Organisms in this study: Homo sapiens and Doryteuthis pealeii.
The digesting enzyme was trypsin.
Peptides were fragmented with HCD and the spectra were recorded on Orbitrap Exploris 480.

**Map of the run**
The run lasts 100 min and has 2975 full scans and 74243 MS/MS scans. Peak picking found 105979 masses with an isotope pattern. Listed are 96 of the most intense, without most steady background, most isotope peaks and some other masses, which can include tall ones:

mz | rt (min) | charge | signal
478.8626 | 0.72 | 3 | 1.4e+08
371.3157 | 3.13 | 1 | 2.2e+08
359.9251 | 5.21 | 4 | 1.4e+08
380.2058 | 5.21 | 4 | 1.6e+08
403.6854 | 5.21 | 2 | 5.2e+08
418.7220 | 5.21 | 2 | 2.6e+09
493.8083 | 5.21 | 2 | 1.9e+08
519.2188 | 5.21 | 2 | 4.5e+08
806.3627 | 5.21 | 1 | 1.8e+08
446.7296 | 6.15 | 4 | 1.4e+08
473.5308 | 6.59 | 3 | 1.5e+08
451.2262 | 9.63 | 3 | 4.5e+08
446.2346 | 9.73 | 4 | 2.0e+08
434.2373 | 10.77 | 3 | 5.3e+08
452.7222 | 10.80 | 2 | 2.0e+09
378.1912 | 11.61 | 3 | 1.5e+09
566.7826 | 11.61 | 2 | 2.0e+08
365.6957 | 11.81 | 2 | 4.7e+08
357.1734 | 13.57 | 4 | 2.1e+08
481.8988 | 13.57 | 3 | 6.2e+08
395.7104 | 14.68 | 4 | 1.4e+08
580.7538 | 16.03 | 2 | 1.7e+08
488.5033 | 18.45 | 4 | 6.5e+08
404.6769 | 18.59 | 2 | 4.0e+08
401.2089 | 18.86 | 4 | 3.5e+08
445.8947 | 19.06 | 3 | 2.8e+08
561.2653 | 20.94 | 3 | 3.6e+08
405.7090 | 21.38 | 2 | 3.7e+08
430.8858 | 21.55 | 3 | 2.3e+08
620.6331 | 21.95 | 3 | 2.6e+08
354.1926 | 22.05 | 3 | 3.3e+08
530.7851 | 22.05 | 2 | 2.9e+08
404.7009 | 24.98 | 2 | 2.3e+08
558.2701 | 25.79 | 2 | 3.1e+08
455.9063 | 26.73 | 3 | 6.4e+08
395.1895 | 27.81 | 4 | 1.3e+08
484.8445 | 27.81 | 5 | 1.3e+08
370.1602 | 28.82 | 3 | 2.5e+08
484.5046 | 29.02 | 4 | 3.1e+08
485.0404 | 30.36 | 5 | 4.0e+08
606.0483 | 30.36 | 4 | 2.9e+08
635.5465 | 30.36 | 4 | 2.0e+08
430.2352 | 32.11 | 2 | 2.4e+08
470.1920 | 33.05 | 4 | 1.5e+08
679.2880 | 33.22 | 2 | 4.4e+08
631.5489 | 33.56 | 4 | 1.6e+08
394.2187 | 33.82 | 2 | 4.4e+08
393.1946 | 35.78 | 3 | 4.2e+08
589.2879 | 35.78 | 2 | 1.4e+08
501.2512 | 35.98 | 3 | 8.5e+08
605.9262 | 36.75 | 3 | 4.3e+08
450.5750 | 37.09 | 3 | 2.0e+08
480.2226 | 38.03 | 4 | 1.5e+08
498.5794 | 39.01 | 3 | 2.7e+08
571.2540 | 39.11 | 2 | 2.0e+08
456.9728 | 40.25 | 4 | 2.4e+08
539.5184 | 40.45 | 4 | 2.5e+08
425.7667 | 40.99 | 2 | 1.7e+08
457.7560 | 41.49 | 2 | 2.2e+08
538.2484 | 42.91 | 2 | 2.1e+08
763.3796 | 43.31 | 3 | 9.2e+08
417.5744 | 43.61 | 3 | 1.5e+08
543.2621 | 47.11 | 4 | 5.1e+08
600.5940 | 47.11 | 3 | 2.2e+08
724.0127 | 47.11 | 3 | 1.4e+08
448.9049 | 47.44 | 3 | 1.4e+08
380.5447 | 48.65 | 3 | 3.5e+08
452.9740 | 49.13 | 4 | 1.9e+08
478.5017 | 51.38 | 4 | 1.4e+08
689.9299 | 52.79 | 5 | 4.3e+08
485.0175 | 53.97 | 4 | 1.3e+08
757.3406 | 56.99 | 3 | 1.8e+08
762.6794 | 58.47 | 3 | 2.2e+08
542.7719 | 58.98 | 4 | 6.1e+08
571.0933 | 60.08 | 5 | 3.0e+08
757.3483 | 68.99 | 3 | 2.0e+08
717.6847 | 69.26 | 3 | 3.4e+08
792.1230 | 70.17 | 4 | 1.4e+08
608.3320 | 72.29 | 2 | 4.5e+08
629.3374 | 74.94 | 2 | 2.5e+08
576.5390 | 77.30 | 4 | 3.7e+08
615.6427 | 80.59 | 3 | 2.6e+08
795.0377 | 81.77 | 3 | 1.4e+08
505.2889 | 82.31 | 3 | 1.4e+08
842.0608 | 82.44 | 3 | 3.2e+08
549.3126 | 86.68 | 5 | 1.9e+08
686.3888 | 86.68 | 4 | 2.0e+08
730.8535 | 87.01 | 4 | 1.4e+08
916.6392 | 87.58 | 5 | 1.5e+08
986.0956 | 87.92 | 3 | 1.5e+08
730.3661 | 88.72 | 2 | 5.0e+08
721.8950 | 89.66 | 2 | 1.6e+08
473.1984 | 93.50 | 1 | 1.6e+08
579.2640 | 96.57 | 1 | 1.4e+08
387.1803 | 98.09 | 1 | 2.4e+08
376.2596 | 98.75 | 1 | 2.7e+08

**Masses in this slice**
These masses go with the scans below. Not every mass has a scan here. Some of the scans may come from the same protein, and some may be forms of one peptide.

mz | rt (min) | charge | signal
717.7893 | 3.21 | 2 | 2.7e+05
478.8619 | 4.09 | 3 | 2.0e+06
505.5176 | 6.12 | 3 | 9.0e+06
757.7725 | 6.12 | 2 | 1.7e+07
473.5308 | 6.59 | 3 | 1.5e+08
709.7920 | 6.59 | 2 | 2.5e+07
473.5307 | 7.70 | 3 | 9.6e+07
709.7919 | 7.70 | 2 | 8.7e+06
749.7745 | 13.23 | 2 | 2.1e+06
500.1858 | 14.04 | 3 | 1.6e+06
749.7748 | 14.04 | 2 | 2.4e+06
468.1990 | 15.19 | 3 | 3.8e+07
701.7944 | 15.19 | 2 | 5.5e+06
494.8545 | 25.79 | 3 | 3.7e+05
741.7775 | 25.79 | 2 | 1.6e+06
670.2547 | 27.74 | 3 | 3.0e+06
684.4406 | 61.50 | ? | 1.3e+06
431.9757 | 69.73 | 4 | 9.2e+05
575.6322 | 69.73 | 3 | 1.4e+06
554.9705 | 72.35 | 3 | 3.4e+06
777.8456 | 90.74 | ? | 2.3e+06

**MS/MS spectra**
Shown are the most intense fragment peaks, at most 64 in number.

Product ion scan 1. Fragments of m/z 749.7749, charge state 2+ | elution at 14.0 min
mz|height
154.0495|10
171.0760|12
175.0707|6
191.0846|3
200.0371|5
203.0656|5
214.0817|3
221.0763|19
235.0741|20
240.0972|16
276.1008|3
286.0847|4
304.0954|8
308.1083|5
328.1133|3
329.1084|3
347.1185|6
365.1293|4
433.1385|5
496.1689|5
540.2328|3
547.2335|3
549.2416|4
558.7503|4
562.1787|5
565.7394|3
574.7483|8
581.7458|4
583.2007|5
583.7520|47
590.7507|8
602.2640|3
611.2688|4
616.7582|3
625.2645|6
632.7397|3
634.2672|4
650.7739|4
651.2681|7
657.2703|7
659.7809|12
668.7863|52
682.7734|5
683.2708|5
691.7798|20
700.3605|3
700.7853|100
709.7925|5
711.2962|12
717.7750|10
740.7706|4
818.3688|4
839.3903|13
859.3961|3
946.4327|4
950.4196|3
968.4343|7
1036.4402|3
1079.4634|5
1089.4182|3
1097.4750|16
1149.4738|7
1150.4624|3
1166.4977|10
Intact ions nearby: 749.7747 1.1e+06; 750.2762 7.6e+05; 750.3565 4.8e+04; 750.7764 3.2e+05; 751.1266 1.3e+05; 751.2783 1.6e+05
What each peak is:
| m/z | ion |
|---|---|
| 221.0763 | y2 |
| 308.1083 | y3 |
| 365.1293 | y4 |
| 496.1689 | y5 |
| 583.2007 | y6 |
| 711.2962 | y7 |
| 839.3903 | y8 |
| 968.4343 | y9 |
| 1097.4750 | y10 |
| 549.2416 | y10++ |
| 632.7397 | y11++ |
| 235.0741 | b2 |
| 203.0656 | y2-H2O |
| 347.1185 | y4-H2O |
| 950.4196 | y9-H2O |
| 1079.4634 | y10-H2O |
| 540.2328 | y10-H2O++ |
| 1166.4977 | y11-H3PO4 |
| 583.7520 | y11-H3PO4++ |
| 657.2703 | y12-H3PO4++ |
| 171.0760 | b2-CH4SO |
| 304.0954 | b3-H3PO4 |
| 433.1385 | b4-H3PO4 |
| 562.1787 | b5-H3PO4 |
| 818.3688 | b7-H3PO4 |
| 1036.4402 | b9-H3PO4 |
| 547.2335 | b10-H3PO4++ |
| 590.7507 | b11-H3PO4++ |
| 634.2672 | b12-H3PO4++ |
| 700.7853 | precursor-H3PO4++ |
| 717.7750 | precursor-CH4SO++ |
| 740.7706 | precursor-H2O++ |
| 175.0707 | SS internal |
| 276.1008 | SMG internal |
Best match: SM(+15.99)S(+79.97)EEKKSMGSSD
Confidence: 99%
Protein: 60 kDa neurofilament protein (Q01240, Doryteuthis pealeii)

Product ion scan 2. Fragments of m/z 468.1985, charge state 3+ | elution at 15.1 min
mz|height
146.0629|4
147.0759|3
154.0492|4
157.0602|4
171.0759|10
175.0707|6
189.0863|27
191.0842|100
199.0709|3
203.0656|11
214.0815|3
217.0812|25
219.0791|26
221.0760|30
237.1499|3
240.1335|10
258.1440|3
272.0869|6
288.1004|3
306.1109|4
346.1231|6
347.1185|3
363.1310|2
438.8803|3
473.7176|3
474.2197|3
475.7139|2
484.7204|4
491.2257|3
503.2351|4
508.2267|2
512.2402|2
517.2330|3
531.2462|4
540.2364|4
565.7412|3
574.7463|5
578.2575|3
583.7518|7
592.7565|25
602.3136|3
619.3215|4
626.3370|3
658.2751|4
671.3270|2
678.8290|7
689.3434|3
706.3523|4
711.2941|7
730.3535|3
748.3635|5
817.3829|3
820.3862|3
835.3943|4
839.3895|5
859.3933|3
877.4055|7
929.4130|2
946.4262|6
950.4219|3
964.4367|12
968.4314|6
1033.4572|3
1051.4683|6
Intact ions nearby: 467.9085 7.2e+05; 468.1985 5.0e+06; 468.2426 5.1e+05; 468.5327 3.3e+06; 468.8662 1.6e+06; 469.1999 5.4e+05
Compared with scan 1, this peptide measures about 95.96 Da lighter. Shared peaks include scan 1's y2, y7, y8 and y9.
What each peak is:
| m/z | ion |
|---|---|
| 221.0760 | y2 |
| 711.2941 | y7 |
| 839.3895 | y8 |
| 968.4314 | y9 |
| 484.7204 | y9++ |
| 592.7565 | y11++ |
| 658.2751 | y12++ |
| 219.0791 | b2 |
| 306.1109 | b3 |
| 820.3862 | b7 |
| 203.0656 | y2-H2O |
| 347.1185 | y4-H2O |
| 950.4219 | y9-H2O |
| 475.7139 | y9-H2O++ |
| 540.2364 | y10-H2O++ |
| 583.7518 | y11-H2O++ |
| 288.1004 | b3-H2O |
| 191.0842 | a2 |
| 147.0759 | SS-CO internal |
| 157.0602 | SS-H2O internal |
| 175.0707 | SS internal |
| 189.0863 | SE-CO internal |
| 199.0709 | SE-H2O internal |
| 217.0812 | SE internal |
| 240.1335 | EK-H2O internal |
| 258.1440 | EK internal |
| 346.1231 | SEE internal |
| 363.1310 | SMGS internal |
| 474.2197 | SEEK internal |
Best match: SMSEEKKSMGSSD
Confidence: 99%
Protein: 60 kDa neurofilament protein (Q01240, Doryteuthis pealeii)

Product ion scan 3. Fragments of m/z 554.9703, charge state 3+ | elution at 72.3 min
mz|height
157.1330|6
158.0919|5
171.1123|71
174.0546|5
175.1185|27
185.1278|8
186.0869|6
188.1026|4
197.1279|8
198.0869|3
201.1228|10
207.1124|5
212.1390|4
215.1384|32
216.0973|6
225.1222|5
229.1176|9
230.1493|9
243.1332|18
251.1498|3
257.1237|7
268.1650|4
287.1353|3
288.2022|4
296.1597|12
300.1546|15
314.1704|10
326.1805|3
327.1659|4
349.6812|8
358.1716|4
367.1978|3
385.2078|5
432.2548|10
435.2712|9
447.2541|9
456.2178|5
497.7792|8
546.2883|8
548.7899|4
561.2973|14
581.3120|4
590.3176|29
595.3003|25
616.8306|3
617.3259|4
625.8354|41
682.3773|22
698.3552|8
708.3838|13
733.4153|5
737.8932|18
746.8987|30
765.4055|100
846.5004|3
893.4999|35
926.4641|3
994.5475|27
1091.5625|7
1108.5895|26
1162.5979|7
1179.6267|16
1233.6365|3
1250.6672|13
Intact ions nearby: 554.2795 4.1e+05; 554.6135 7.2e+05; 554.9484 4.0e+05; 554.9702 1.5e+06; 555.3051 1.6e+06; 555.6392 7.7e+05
What each peak is:
| m/z | ion |
|---|---|
| 175.1185 | y1 |
| 288.2022 | y2 |
| 435.2712 | y3 |
| 595.3003 | y4 |
| 708.3838 | y5 |
| 765.4055 | y6 |
| 893.4999 | y7 |
| 447.2541 | y7++ |
| 994.5475 | y8 |
| 497.7792 | y8++ |
| 1108.5895 | y9 |
| 1179.6267 | y10 |
| 590.3176 | y10++ |
| 1250.6672 | y11 |
| 625.8354 | y11++ |
| 682.3773 | y12++ |
| 746.8987 | y13++ |
| 171.1123 | b2 |
| 300.1546 | b3 |
| 158.0919 | y1-NH3 |
| 1091.5625 | y9-NH3 |
| 546.2883 | y9-NH3++ |
| 1162.5979 | y10-NH3 |
| 581.3120 | y10-H2O++ |
| 1233.6365 | y11-NH3 |
| 616.8306 | y11-H2O++ |
| 617.3259 | y11-NH3++ |
| 737.8932 | y13-H2O++ |
| 157.1330 | LA-CO internal |
| 185.1278 | LA internal |
| 186.0869 | AN internal |
| 188.1026 | NT-CO internal |
| 198.0869 | NT-H2O internal |
| 201.1228 | VE-CO internal |
| 212.1390 | TK-H2O internal |
| 215.1384 | EL-CO internal |
| 216.0973 | NT internal |
| 225.1222 | EL-H2O internal |
| 229.1176 | VE internal |
| 230.1493 | TK internal |
| 243.1332 | EL internal |
| 257.1237 | AAN internal |
| 287.1353 | ANT internal |
| 296.1597 | ELA-H2O internal |
| 314.1704 | ELA internal |
| 358.1716 | AANT internal |
| 385.2078 | ELAA internal |
Best match: AVELAANTKGIC(+57.02)FIR
Confidence: 99%
Protein: Transketolase (TKT, P29401, Homo sapiens)

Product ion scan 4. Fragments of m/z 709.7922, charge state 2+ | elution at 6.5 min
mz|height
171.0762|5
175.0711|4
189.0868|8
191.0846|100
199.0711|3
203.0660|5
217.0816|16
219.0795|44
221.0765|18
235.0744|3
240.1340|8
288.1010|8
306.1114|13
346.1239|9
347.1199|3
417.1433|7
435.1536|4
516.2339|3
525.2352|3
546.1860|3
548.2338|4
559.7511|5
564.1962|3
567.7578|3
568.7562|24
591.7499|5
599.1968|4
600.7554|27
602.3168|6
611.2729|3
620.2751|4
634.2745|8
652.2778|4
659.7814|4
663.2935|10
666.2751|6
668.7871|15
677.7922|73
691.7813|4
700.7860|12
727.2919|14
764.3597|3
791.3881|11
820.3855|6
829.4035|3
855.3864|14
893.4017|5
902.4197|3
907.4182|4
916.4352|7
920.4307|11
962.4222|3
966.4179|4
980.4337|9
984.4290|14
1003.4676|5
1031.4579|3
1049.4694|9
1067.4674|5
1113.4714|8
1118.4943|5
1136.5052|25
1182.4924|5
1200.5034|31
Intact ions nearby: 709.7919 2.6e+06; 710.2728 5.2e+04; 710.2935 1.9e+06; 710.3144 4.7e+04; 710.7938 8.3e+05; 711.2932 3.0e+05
Relative to scan 2, this peptide measures about 16.00 Da heavier. Shared peaks include that scan's b2, b3, b7 and y2. Shifted by that mass, divided by the ion's charge: scan 2's y7 to 727.2919, y8 to 855.3864, y9 to 984.4290, y11++ to 600.7554, y12++ to 666.2751.
What each peak is:
| m/z | ion |
|---|---|
| 221.0765 | y2 |
| 599.1968 | y6 |
| 727.2919 | y7 |
| 855.3864 | y8 |
| 984.4290 | y9 |
| 1113.4714 | y10 |
| 1200.5034 | y11 |
| 600.7554 | y11++ |
| 666.2751 | y12++ |
| 219.0795 | b2 |
| 306.1114 | b3 |
| 435.1536 | b4 |
| 564.1962 | b5 |
| 820.3855 | b7 |
| 907.4182 | b8 |
| 203.0660 | y2-H2O |
| 347.1199 | y4-H2O |
| 663.2935 | y7-CH4SO |
| 791.3881 | y8-CH4SO |
| 920.4307 | y9-CH4SO |
| 966.4179 | y9-H2O |
| 1049.4694 | y10-CH4SO |
| 548.2338 | y10-H2O++ |
| 1136.5052 | y11-CH4SO |
| 1182.4924 | y11-H2O |
| 568.7562 | y11-CH4SO++ |
| 591.7499 | y11-H2O++ |
| 634.2745 | y12-CH4SO++ |
| 288.1010 | b3-H2O |
| 417.1433 | b4-H2O |
| 546.1860 | b5-H2O |
| 191.0846 | a2 |
| 677.7922 | precursor-CH4SO++ |
| 700.7860 | precursor-H2O++ |
| 175.0711 | SS internal |
| 189.0868 | SE-CO internal |
| 199.0711 | SE-H2O internal |
| 217.0816 | SE internal |
| 235.0744 | SM(+15.99) internal |
| 346.1239 | SEE internal |
Best match: SMSEEKKSM(+15.99)GSSD
Confidence: 99%
Protein: 60 kDa neurofilament protein (Q01240, Doryteuthis pealeii)

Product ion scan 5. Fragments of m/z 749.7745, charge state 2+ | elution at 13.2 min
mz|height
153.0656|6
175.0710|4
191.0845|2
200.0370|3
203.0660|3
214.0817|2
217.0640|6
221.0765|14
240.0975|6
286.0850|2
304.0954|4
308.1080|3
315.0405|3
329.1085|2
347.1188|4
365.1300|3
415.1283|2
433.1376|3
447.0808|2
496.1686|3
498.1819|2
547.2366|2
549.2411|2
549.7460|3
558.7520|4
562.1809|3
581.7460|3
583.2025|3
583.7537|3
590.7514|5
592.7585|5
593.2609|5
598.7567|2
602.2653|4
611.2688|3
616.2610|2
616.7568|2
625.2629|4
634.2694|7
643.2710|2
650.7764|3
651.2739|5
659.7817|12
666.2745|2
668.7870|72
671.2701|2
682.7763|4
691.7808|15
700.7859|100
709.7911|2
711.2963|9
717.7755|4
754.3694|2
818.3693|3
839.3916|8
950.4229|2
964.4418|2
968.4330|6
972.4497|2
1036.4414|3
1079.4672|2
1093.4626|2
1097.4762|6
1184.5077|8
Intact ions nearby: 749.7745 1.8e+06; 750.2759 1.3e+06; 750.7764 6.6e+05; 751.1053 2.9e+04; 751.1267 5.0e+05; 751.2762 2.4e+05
The same precursor as scan 1. A modification may sit on another residue here, which would move the fragments between the two sites. The peaks in common include that scan's y4, y5, y6, y7, y8, y9, y10 and y10++.
What each peak is:
| m/z | ion |
|---|---|
| 221.0765 | y2 |
| 308.1080 | y3 |
| 365.1300 | y4 |
| 496.1686 | y5 |
| 583.2025 | y6 |
| 711.2963 | y7 |
| 839.3916 | y8 |
| 968.4330 | y9 |
| 1097.4762 | y10 |
| 549.2411 | y10++ |
| 1184.5077 | y11 |
| 592.7585 | y11++ |
| 666.2745 | y12++ |
| 315.0405 | b2 |
| 203.0660 | y2-H2O |
| 347.1188 | y4-H2O |
| 950.4229 | y9-H2O |
| 1079.4672 | y10-H2O |
| 583.7537 | y11-H2O++ |
| 217.0640 | b2-H3PO4 |
| 304.0954 | b3-H3PO4 |
| 433.1376 | b4-H3PO4 |
| 562.1809 | b5-H3PO4 |
| 818.3693 | b7-H3PO4 |
| 1036.4414 | b9-H3PO4 |
| 1093.4626 | b10-H3PO4 |
| 547.2366 | b10-H3PO4++ |
| 590.7514 | b11-H3PO4++ |
| 634.2694 | b12-H3PO4++ |
| 700.7859 | precursor-H3PO4++ |
| 717.7755 | precursor-CH4SO++ |
| 175.0710 | SS internal |
| 593.2609 | y11++ M+1 |
Best match: S(+79.97)M(+15.99)SEEKKSMGSSD
Confidence: 99%
Protein: 60 kDa neurofilament protein (Q01240, Doryteuthis pealeii)

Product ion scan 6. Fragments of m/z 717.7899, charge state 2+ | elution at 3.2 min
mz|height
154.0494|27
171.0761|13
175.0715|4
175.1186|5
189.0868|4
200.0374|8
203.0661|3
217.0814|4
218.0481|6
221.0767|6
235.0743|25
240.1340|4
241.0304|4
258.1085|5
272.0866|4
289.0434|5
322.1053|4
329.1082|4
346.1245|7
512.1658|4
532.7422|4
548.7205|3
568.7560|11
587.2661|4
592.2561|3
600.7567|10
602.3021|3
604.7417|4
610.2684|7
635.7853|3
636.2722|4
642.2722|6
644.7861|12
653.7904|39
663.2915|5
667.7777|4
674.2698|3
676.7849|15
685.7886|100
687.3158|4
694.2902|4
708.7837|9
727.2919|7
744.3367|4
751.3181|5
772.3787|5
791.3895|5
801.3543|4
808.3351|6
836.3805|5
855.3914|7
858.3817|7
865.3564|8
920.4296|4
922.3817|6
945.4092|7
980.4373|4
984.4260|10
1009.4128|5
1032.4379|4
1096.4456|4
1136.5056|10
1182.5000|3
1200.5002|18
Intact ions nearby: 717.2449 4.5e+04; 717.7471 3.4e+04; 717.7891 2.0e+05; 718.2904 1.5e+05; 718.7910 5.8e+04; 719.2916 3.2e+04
Against scan 4, this peptide measures about 16.00 Da heavier. The peaks in common include scan 4's y2, y7, y8, y9, y11 and y11++. Moved by the same mass, divided by the ion's charge: scan 4's b2 to 235.0743, b3 to 322.1053, b7 to 836.3805, y12++ to 674.2698.
What each peak is:
| m/z | ion |
|---|---|
| 221.0767 | y2 |
| 512.1658 | y5 |
| 727.2919 | y7 |
| 855.3914 | y8 |
| 984.4260 | y9 |
| 1200.5002 | y11 |
| 600.7567 | y11++ |
| 674.2698 | y12++ |
| 235.0743 | b2 |
| 322.1053 | b3 |
| 836.3805 | b7 |
| 203.0661 | y2-H2O |
| 663.2915 | y7-CH4SO |
| 791.3895 | y8-CH4SO |
| 920.4296 | y9-CH4SO |
| 1096.4456 | y10-NH3 |
| 548.7205 | y10-NH3++ |
| 1136.5056 | y11-CH4SO |
| 1182.5000 | y11-H2O |
| 568.7560 | y11-CH4SO++ |
| 171.0761 | b2-CH4SO |
| 258.1085 | b3-CH4SO |
| 772.3787 | b7-CH4SO |
| 642.2722 | b12-H2O++ |
| 685.7886 | precursor-CH4SO++ |
| 708.7837 | precursor-H2O++ |
| 346.1245 | SEE internal |
Best match: SM(+15.99)SEEKKSM(+15.99)GSSD
Confidence: 99%
Protein: 60 kDa neurofilament protein (Q01240, Doryteuthis pealeii)

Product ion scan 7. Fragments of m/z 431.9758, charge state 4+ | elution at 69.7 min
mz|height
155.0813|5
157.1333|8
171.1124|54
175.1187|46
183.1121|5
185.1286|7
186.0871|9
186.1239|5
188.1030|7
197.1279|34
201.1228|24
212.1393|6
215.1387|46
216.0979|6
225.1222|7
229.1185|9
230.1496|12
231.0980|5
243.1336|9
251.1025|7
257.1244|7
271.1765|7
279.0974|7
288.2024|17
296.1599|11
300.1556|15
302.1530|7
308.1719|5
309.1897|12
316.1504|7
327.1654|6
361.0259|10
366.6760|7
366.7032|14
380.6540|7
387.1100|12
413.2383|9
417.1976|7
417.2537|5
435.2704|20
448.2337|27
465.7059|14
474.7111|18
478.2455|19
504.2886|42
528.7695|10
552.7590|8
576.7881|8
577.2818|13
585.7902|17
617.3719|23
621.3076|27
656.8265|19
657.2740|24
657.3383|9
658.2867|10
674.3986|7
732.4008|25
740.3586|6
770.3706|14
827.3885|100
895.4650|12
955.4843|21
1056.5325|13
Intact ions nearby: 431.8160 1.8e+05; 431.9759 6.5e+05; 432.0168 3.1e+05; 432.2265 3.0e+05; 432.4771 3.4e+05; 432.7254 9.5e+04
Relative to scan 3, the neutral mass is about 61.99 Da heavier. Recurring here: that scan's b2, b3, y1, y2 and y3. Moved by the same mass, divided by the ion's charge: that scan's y5 to 770.3706, y6 to 827.3885, y7 to 955.4843, y7++ to 478.2455, y8 to 1056.5325.
What each peak is:
| m/z | ion |
|---|---|
| 175.1187 | y1 |
| 288.2024 | y2 |
| 435.2704 | y3 |
| 770.3706 | y5 |
| 827.3885 | y6 |
| 955.4843 | y7 |
| 478.2455 | y7++ |
| 1056.5325 | y8 |
| 528.7695 | y8++ |
| 585.7902 | y9++ |
| 621.3076 | y10++ |
| 656.8265 | y11++ |
| 171.1124 | b2 |
| 300.1556 | b3 |
| 413.2383 | b4 |
| 271.1765 | y2-NH3 |
| 576.7881 | y9-H2O++ |
| 577.2818 | y9-NH3++ |
| 157.1333 | LA-CO internal |
| 185.1286 | LA internal |
| 186.0871 | AN internal |
| 186.1239 | KG internal |
| 188.1030 | NT-CO internal |
| 201.1228 | VE-CO internal |
| 212.1393 | TK-H2O internal |
| 215.1387 | EL-CO internal |
| 216.0979 | NT internal |
| 225.1222 | EL-H2O internal |
| 229.1185 | VE internal |
| 230.1496 | TK internal |
| 243.1336 | EL internal |
| 257.1244 | AAN internal |
Best match: AVELAANTKGIC(+119.00)FIR
Confidence: 90%
Protein: Transketolase (TKT, P29401, Homo sapiens)

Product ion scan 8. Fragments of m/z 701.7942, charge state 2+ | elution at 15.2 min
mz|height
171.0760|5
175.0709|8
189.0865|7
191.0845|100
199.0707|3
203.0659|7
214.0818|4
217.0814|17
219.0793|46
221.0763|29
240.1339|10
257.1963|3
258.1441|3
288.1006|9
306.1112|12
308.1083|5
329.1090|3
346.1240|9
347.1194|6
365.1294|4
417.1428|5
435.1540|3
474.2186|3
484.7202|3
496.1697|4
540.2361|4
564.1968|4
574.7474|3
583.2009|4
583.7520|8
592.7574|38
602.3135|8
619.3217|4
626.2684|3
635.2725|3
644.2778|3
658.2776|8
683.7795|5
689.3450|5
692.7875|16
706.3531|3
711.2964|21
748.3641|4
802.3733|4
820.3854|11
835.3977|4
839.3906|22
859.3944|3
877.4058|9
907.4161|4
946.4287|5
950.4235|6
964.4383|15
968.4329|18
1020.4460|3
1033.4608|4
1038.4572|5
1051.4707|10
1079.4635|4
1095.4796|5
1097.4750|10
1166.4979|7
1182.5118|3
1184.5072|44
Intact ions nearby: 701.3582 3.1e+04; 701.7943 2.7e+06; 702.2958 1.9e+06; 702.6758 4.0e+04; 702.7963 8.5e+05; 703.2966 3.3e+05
Same neutral mass as scan 2, at another charge and at about the same time. Recurring here: that scan's b7, y2, y7, y8, y9, y9++, y11++ and y12++.
What each peak is:
| m/z | ion |
|---|---|
| 221.0763 | y2 |
| 308.1083 | y3 |
| 365.1294 | y4 |
| 496.1697 | y5 |
| 583.2009 | y6 |
| 711.2964 | y7 |
| 839.3906 | y8 |
| 968.4329 | y9 |
| 484.7202 | y9++ |
| 1097.4750 | y10 |
| 1184.5072 | y11 |
| 592.7574 | y11++ |
| 658.2776 | y12++ |
| 219.0793 | b2 |
| 306.1112 | b3 |
| 435.1540 | b4 |
| 564.1968 | b5 |
| 820.3854 | b7 |
| 907.4161 | b8 |
| 1038.4572 | b9 |
| 1095.4796 | b10 |
| 1182.5118 | b11 |
| 635.2725 | b12++ |
| 203.0659 | y2-H2O |
| 347.1194 | y4-H2O |
| 950.4235 | y9-H2O |
| 1079.4635 | y10-H2O |
| 540.2361 | y10-H2O++ |
| 1166.4979 | y11-H2O |
| 583.7520 | y11-H2O++ |
| 288.1006 | b3-H2O |
| 417.1428 | b4-H2O |
| 802.3733 | b7-H2O |
| 1020.4460 | b9-H2O |
| 626.2684 | b12-H2O++ |
| 191.0845 | a2 |
| 692.7875 | precursor-H2O++ |
| 175.0709 | SS internal |
| 189.0865 | SE-CO internal |
| 199.0707 | SE-H2O internal |
| 217.0814 | SE internal |
| 240.1339 | EK-H2O internal |
| 257.1963 | KK internal |
| 258.1441 | EK internal |
| 346.1240 | SEE internal |
| 474.2186 | SEEK internal |
Best match: SMSEEKKSMGSSD
Confidence: 99%
Protein: 60 kDa neurofilament protein (Q01240, Doryteuthis pealeii)

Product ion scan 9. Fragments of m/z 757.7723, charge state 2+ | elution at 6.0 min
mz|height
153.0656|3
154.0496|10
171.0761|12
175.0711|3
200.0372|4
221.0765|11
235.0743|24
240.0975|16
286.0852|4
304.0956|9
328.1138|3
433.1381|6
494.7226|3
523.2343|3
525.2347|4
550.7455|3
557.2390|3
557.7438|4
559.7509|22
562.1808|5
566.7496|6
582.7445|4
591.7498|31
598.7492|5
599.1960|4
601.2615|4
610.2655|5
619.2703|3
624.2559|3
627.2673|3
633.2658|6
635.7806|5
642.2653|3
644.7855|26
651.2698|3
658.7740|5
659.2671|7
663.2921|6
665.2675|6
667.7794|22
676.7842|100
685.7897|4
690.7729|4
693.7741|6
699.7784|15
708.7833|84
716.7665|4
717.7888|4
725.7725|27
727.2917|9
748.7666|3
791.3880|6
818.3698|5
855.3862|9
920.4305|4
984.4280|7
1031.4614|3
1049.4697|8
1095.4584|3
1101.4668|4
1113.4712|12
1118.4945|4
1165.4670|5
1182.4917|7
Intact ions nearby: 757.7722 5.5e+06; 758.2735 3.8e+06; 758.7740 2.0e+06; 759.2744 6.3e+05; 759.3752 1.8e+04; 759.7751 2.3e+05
Against scan 1, this peptide measures about 15.99 Da heavier. The peaks in common include scan 1's b2 and y2. Shifted by that mass: scan 1's y6 to 599.1960, y7 to 727.2917, y8 to 855.3862, y9 to 984.4280, y10 to 1113.4712.
What each peak is:
| m/z | ion |
|---|---|
| 221.0765 | y2 |
| 599.1960 | y6 |
| 727.2917 | y7 |
| 855.3862 | y8 |
| 984.4280 | y9 |
| 1113.4712 | y10 |
| 557.2390 | y10++ |
| 235.0743 | b2 |
| 663.2921 | y7-CH4SO |
| 791.3880 | y8-CH4SO |
| 920.4305 | y9-CH4SO |
| 1049.4697 | y10-CH4SO |
| 1095.4584 | y10-H2O |
| 1182.4917 | y11-H3PO4 |
| 591.7498 | y11-H3PO4++ |
| 665.2675 | y12-H3PO4++ |
| 171.0761 | b2-CH4SO |
| 304.0956 | b3-H3PO4 |
| 433.1381 | b4-H3PO4 |
| 562.1808 | b5-H3PO4 |
| 818.3698 | b7-H3PO4 |
| 598.7492 | b11-H3PO4++ |
| 642.2653 | b12-H3PO4++ |
| 708.7833 | precursor-H3PO4++ |
| 725.7725 | precursor-CH4SO++ |
| 748.7666 | precursor-H2O++ |
Best match: SM(+15.99)S(+79.97)EEKKSM(+15.99)GSSD
Confidence: 99%
Protein: 60 kDa neurofilament protein (Q01240, Doryteuthis pealeii)

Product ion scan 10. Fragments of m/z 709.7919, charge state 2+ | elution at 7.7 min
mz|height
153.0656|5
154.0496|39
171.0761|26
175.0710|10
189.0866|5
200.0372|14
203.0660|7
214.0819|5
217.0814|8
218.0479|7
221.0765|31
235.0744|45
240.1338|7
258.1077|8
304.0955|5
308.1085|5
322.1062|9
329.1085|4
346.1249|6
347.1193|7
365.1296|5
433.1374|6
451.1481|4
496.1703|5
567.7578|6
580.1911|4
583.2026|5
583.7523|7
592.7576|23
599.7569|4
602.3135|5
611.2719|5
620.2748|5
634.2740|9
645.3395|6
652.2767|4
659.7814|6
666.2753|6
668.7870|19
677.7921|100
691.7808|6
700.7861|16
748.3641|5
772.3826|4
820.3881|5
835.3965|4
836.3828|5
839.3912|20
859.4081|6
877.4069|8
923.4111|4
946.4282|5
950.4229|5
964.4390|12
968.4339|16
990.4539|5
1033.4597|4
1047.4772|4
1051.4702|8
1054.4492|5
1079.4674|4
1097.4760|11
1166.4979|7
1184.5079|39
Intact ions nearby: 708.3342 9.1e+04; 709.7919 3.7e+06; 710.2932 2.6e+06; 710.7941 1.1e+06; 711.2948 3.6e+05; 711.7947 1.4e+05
Against scan 6, this peptide measures about 16.00 Da lighter. Shared peaks include scan 6's b2, b3, b7 and y2. Shifted by that mass, divided by the ion's charge: scan 6's y5 to 496.1703, y8 to 839.3912, y9 to 968.4339, y11 to 1184.5079, y11++ to 592.7576.
What each peak is:
| m/z | ion |
|---|---|
| 221.0765 | y2 |
| 308.1085 | y3 |
| 365.1296 | y4 |
| 496.1703 | y5 |
| 583.2026 | y6 |
| 839.3912 | y8 |
| 968.4339 | y9 |
| 1097.4760 | y10 |
| 1184.5079 | y11 |
| 592.7576 | y11++ |
| 666.2753 | y12++ |
| 235.0744 | b2 |
| 322.1062 | b3 |
| 451.1481 | b4 |
| 580.1911 | b5 |
| 836.3828 | b7 |
| 923.4111 | b8 |
| 1054.4492 | b9 |
| 599.7569 | b11++ |
| 203.0660 | y2-H2O |
| 347.1193 | y4-H2O |
| 950.4229 | y9-H2O |
| 1079.4674 | y10-H2O |
| 1166.4979 | y11-H2O |
| 583.7523 | y11-H2O++ |
| 634.2740 | y12-CH4SO++ |
| 171.0761 | b2-CH4SO |
| 258.1077 | b3-CH4SO |
| 304.0955 | b3-H2O |
| 433.1374 | b4-H2O |
| 772.3826 | b7-CH4SO |
| 990.4539 | b9-CH4SO |
| 1047.4772 | b10-CH4SO |
| 677.7921 | precursor-CH4SO++ |
| 700.7861 | precursor-H2O++ |
| 175.0710 | SS internal |
| 189.0866 | SE-CO internal |
| 217.0814 | SE internal |
| 346.1249 | SEE internal |
Best match: SM(+15.99)SEEKKSMGSSD
Confidence: 99%
Protein: 60 kDa neurofilament protein (Q01240, Doryteuthis pealeii)

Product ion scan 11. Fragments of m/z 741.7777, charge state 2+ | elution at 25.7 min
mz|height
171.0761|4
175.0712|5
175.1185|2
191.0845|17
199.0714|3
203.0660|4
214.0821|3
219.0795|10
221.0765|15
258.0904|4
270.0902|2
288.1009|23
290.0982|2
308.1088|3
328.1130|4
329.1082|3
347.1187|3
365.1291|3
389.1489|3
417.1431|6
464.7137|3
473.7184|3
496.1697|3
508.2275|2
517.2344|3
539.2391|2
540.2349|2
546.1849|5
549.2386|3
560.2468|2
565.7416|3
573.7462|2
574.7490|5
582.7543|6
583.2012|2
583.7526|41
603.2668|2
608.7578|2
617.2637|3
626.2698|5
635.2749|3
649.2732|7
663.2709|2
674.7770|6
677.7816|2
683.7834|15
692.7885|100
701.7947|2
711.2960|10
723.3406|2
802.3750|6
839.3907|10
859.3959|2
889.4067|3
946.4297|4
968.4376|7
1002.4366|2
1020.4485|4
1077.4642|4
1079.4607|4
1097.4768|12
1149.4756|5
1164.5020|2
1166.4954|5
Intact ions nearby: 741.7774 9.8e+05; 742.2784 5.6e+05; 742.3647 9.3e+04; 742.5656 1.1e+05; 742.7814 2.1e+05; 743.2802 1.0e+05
Relative to scan 5, the neutral mass is about 15.99 Da lighter. Shared peaks include scan 5's y4, y5, y6, y7, y8, y9, y10 and y10++.
What each peak is:
| m/z | ion |
|---|---|
| 221.0765 | y2 |
| 308.1088 | y3 |
| 365.1291 | y4 |
| 496.1697 | y5 |
| 583.2012 | y6 |
| 711.2960 | y7 |
| 839.3907 | y8 |
| 968.4376 | y9 |
| 1097.4768 | y10 |
| 549.2386 | y10++ |
| 219.0795 | b2 |
| 203.0660 | y2-H2O |
| 290.0982 | y3-H2O |
| 347.1187 | y4-H2O |
| 1079.4607 | y10-H2O |
| 540.2349 | y10-H2O++ |
| 1166.4954 | y11-H3PO4 |
| 583.7526 | y11-H3PO4++ |
| 649.2732 | y12-H3PO4++ |
| 288.1009 | b3-H3PO4 |
| 417.1431 | b4-H3PO4 |
| 546.1849 | b5-H3PO4 |
| 802.3750 | b7-H3PO4 |
| 889.4067 | b8-H3PO4 |
| 1020.4485 | b9-H3PO4 |
| 1077.4642 | b10-H3PO4 |
| 539.2391 | b10-H3PO4++ |
| 1164.5020 | b11-H3PO4 |
| 582.7543 | b11-H3PO4++ |
| 626.2698 | b12-H3PO4++ |
| 191.0845 | a2 |
| 692.7885 | precursor-H3PO4++ |
| 175.0712 | SS internal |
Best match: SMS(+79.97)EEKKSMGSSD
Confidence: 99%
Protein: 60 kDa neurofilament protein (Q01240, Doryteuthis pealeii)

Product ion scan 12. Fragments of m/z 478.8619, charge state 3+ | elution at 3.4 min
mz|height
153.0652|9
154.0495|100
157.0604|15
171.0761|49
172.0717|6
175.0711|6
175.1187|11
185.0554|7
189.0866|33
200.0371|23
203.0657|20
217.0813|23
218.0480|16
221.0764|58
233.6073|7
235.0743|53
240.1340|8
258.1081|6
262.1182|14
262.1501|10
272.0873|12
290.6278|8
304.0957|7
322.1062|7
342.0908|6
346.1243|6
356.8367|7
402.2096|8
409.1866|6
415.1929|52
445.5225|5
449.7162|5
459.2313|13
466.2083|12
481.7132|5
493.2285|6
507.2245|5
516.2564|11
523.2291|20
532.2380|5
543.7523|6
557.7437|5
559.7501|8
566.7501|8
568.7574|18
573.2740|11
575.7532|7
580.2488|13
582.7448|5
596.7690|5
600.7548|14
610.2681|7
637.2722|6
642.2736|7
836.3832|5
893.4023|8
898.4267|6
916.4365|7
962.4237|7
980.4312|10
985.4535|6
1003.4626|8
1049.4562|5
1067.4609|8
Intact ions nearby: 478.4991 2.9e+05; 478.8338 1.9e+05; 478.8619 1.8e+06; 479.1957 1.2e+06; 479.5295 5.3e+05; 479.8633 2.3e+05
Same neutral mass as scan 6, at another charge and at about the same time. Recurring here: scan 6's b2, b3, b7, y2 and y11++.
What each peak is:
| m/z | ion |
|---|---|
| 221.0764 | y2 |
| 600.7548 | y11++ |
| 235.0743 | b2 |
| 322.1062 | b3 |
| 836.3832 | b7 |
| 203.0657 | y2-H2O |
| 568.7574 | y11-CH4SO++ |
| 171.0761 | b2-CH4SO |
| 258.1081 | b3-CH4SO |
| 304.0957 | b3-H2O |
Best match: SM(+15.99)SEEKKSM(+15.99)GSSD
Confidence: 90%
Protein: 60 kDa neurofilament protein (Q01240, Doryteuthis pealeii)

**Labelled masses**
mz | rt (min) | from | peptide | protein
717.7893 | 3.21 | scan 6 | SM(+15.99)SEEKKSM(+15.99)GSSD | 60 kDa neurofilament protein (Q01240)
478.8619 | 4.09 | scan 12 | SM(+15.99)SEEKKSM(+15.99)GSSD | 60 kDa neurofilament protein (Q01240)
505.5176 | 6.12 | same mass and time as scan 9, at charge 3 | SM(+15.99)S(+79.97)EEKKSM(+15.99)GSSD | 60 kDa neurofilament protein (Q01240)
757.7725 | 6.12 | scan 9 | SM(+15.99)S(+79.97)EEKKSM(+15.99)GSSD | 60 kDa neurofilament protein (Q01240)
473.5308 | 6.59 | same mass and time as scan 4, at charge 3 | SMSEEKKSM(+15.99)GSSD | 60 kDa neurofilament protein (Q01240)
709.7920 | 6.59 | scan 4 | SMSEEKKSM(+15.99)GSSD | 60 kDa neurofilament protein (Q01240)
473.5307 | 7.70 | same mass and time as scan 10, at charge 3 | SM(+15.99)SEEKKSMGSSD | 60 kDa neurofilament protein (Q01240)
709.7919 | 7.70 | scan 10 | SM(+15.99)SEEKKSMGSSD | 60 kDa neurofilament protein (Q01240)
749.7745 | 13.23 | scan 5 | S(+79.97)M(+15.99)SEEKKSMGSSD | 60 kDa neurofilament protein (Q01240)
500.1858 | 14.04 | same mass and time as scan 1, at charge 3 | SM(+15.99)S(+79.97)EEKKSMGSSD | 60 kDa neurofilament protein (Q01240)
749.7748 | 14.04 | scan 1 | SM(+15.99)S(+79.97)EEKKSMGSSD | 60 kDa neurofilament protein (Q01240)
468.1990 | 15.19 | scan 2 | SMSEEKKSMGSSD | 60 kDa neurofilament protein (Q01240)
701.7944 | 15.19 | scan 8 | SMSEEKKSMGSSD | 60 kDa neurofilament protein (Q01240)
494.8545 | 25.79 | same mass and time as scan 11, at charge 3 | SMS(+79.97)EEKKSMGSSD | 60 kDa neurofilament protein (Q01240)
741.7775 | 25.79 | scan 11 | SMS(+79.97)EEKKSMGSSD | 60 kDa neurofilament protein (Q01240)
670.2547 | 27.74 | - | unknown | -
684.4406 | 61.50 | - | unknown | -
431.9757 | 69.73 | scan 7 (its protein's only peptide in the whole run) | AVELAANTKGIC(+119.00)FIR | TKT (rests on one peptide)
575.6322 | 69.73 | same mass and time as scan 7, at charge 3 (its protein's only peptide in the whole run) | AVELAANTKGIC(+119.00)FIR | TKT (rests on one peptide)
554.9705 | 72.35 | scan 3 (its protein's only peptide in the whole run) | AVELAANTKGIC(+57.02)FIR | TKT (rests on one peptide)
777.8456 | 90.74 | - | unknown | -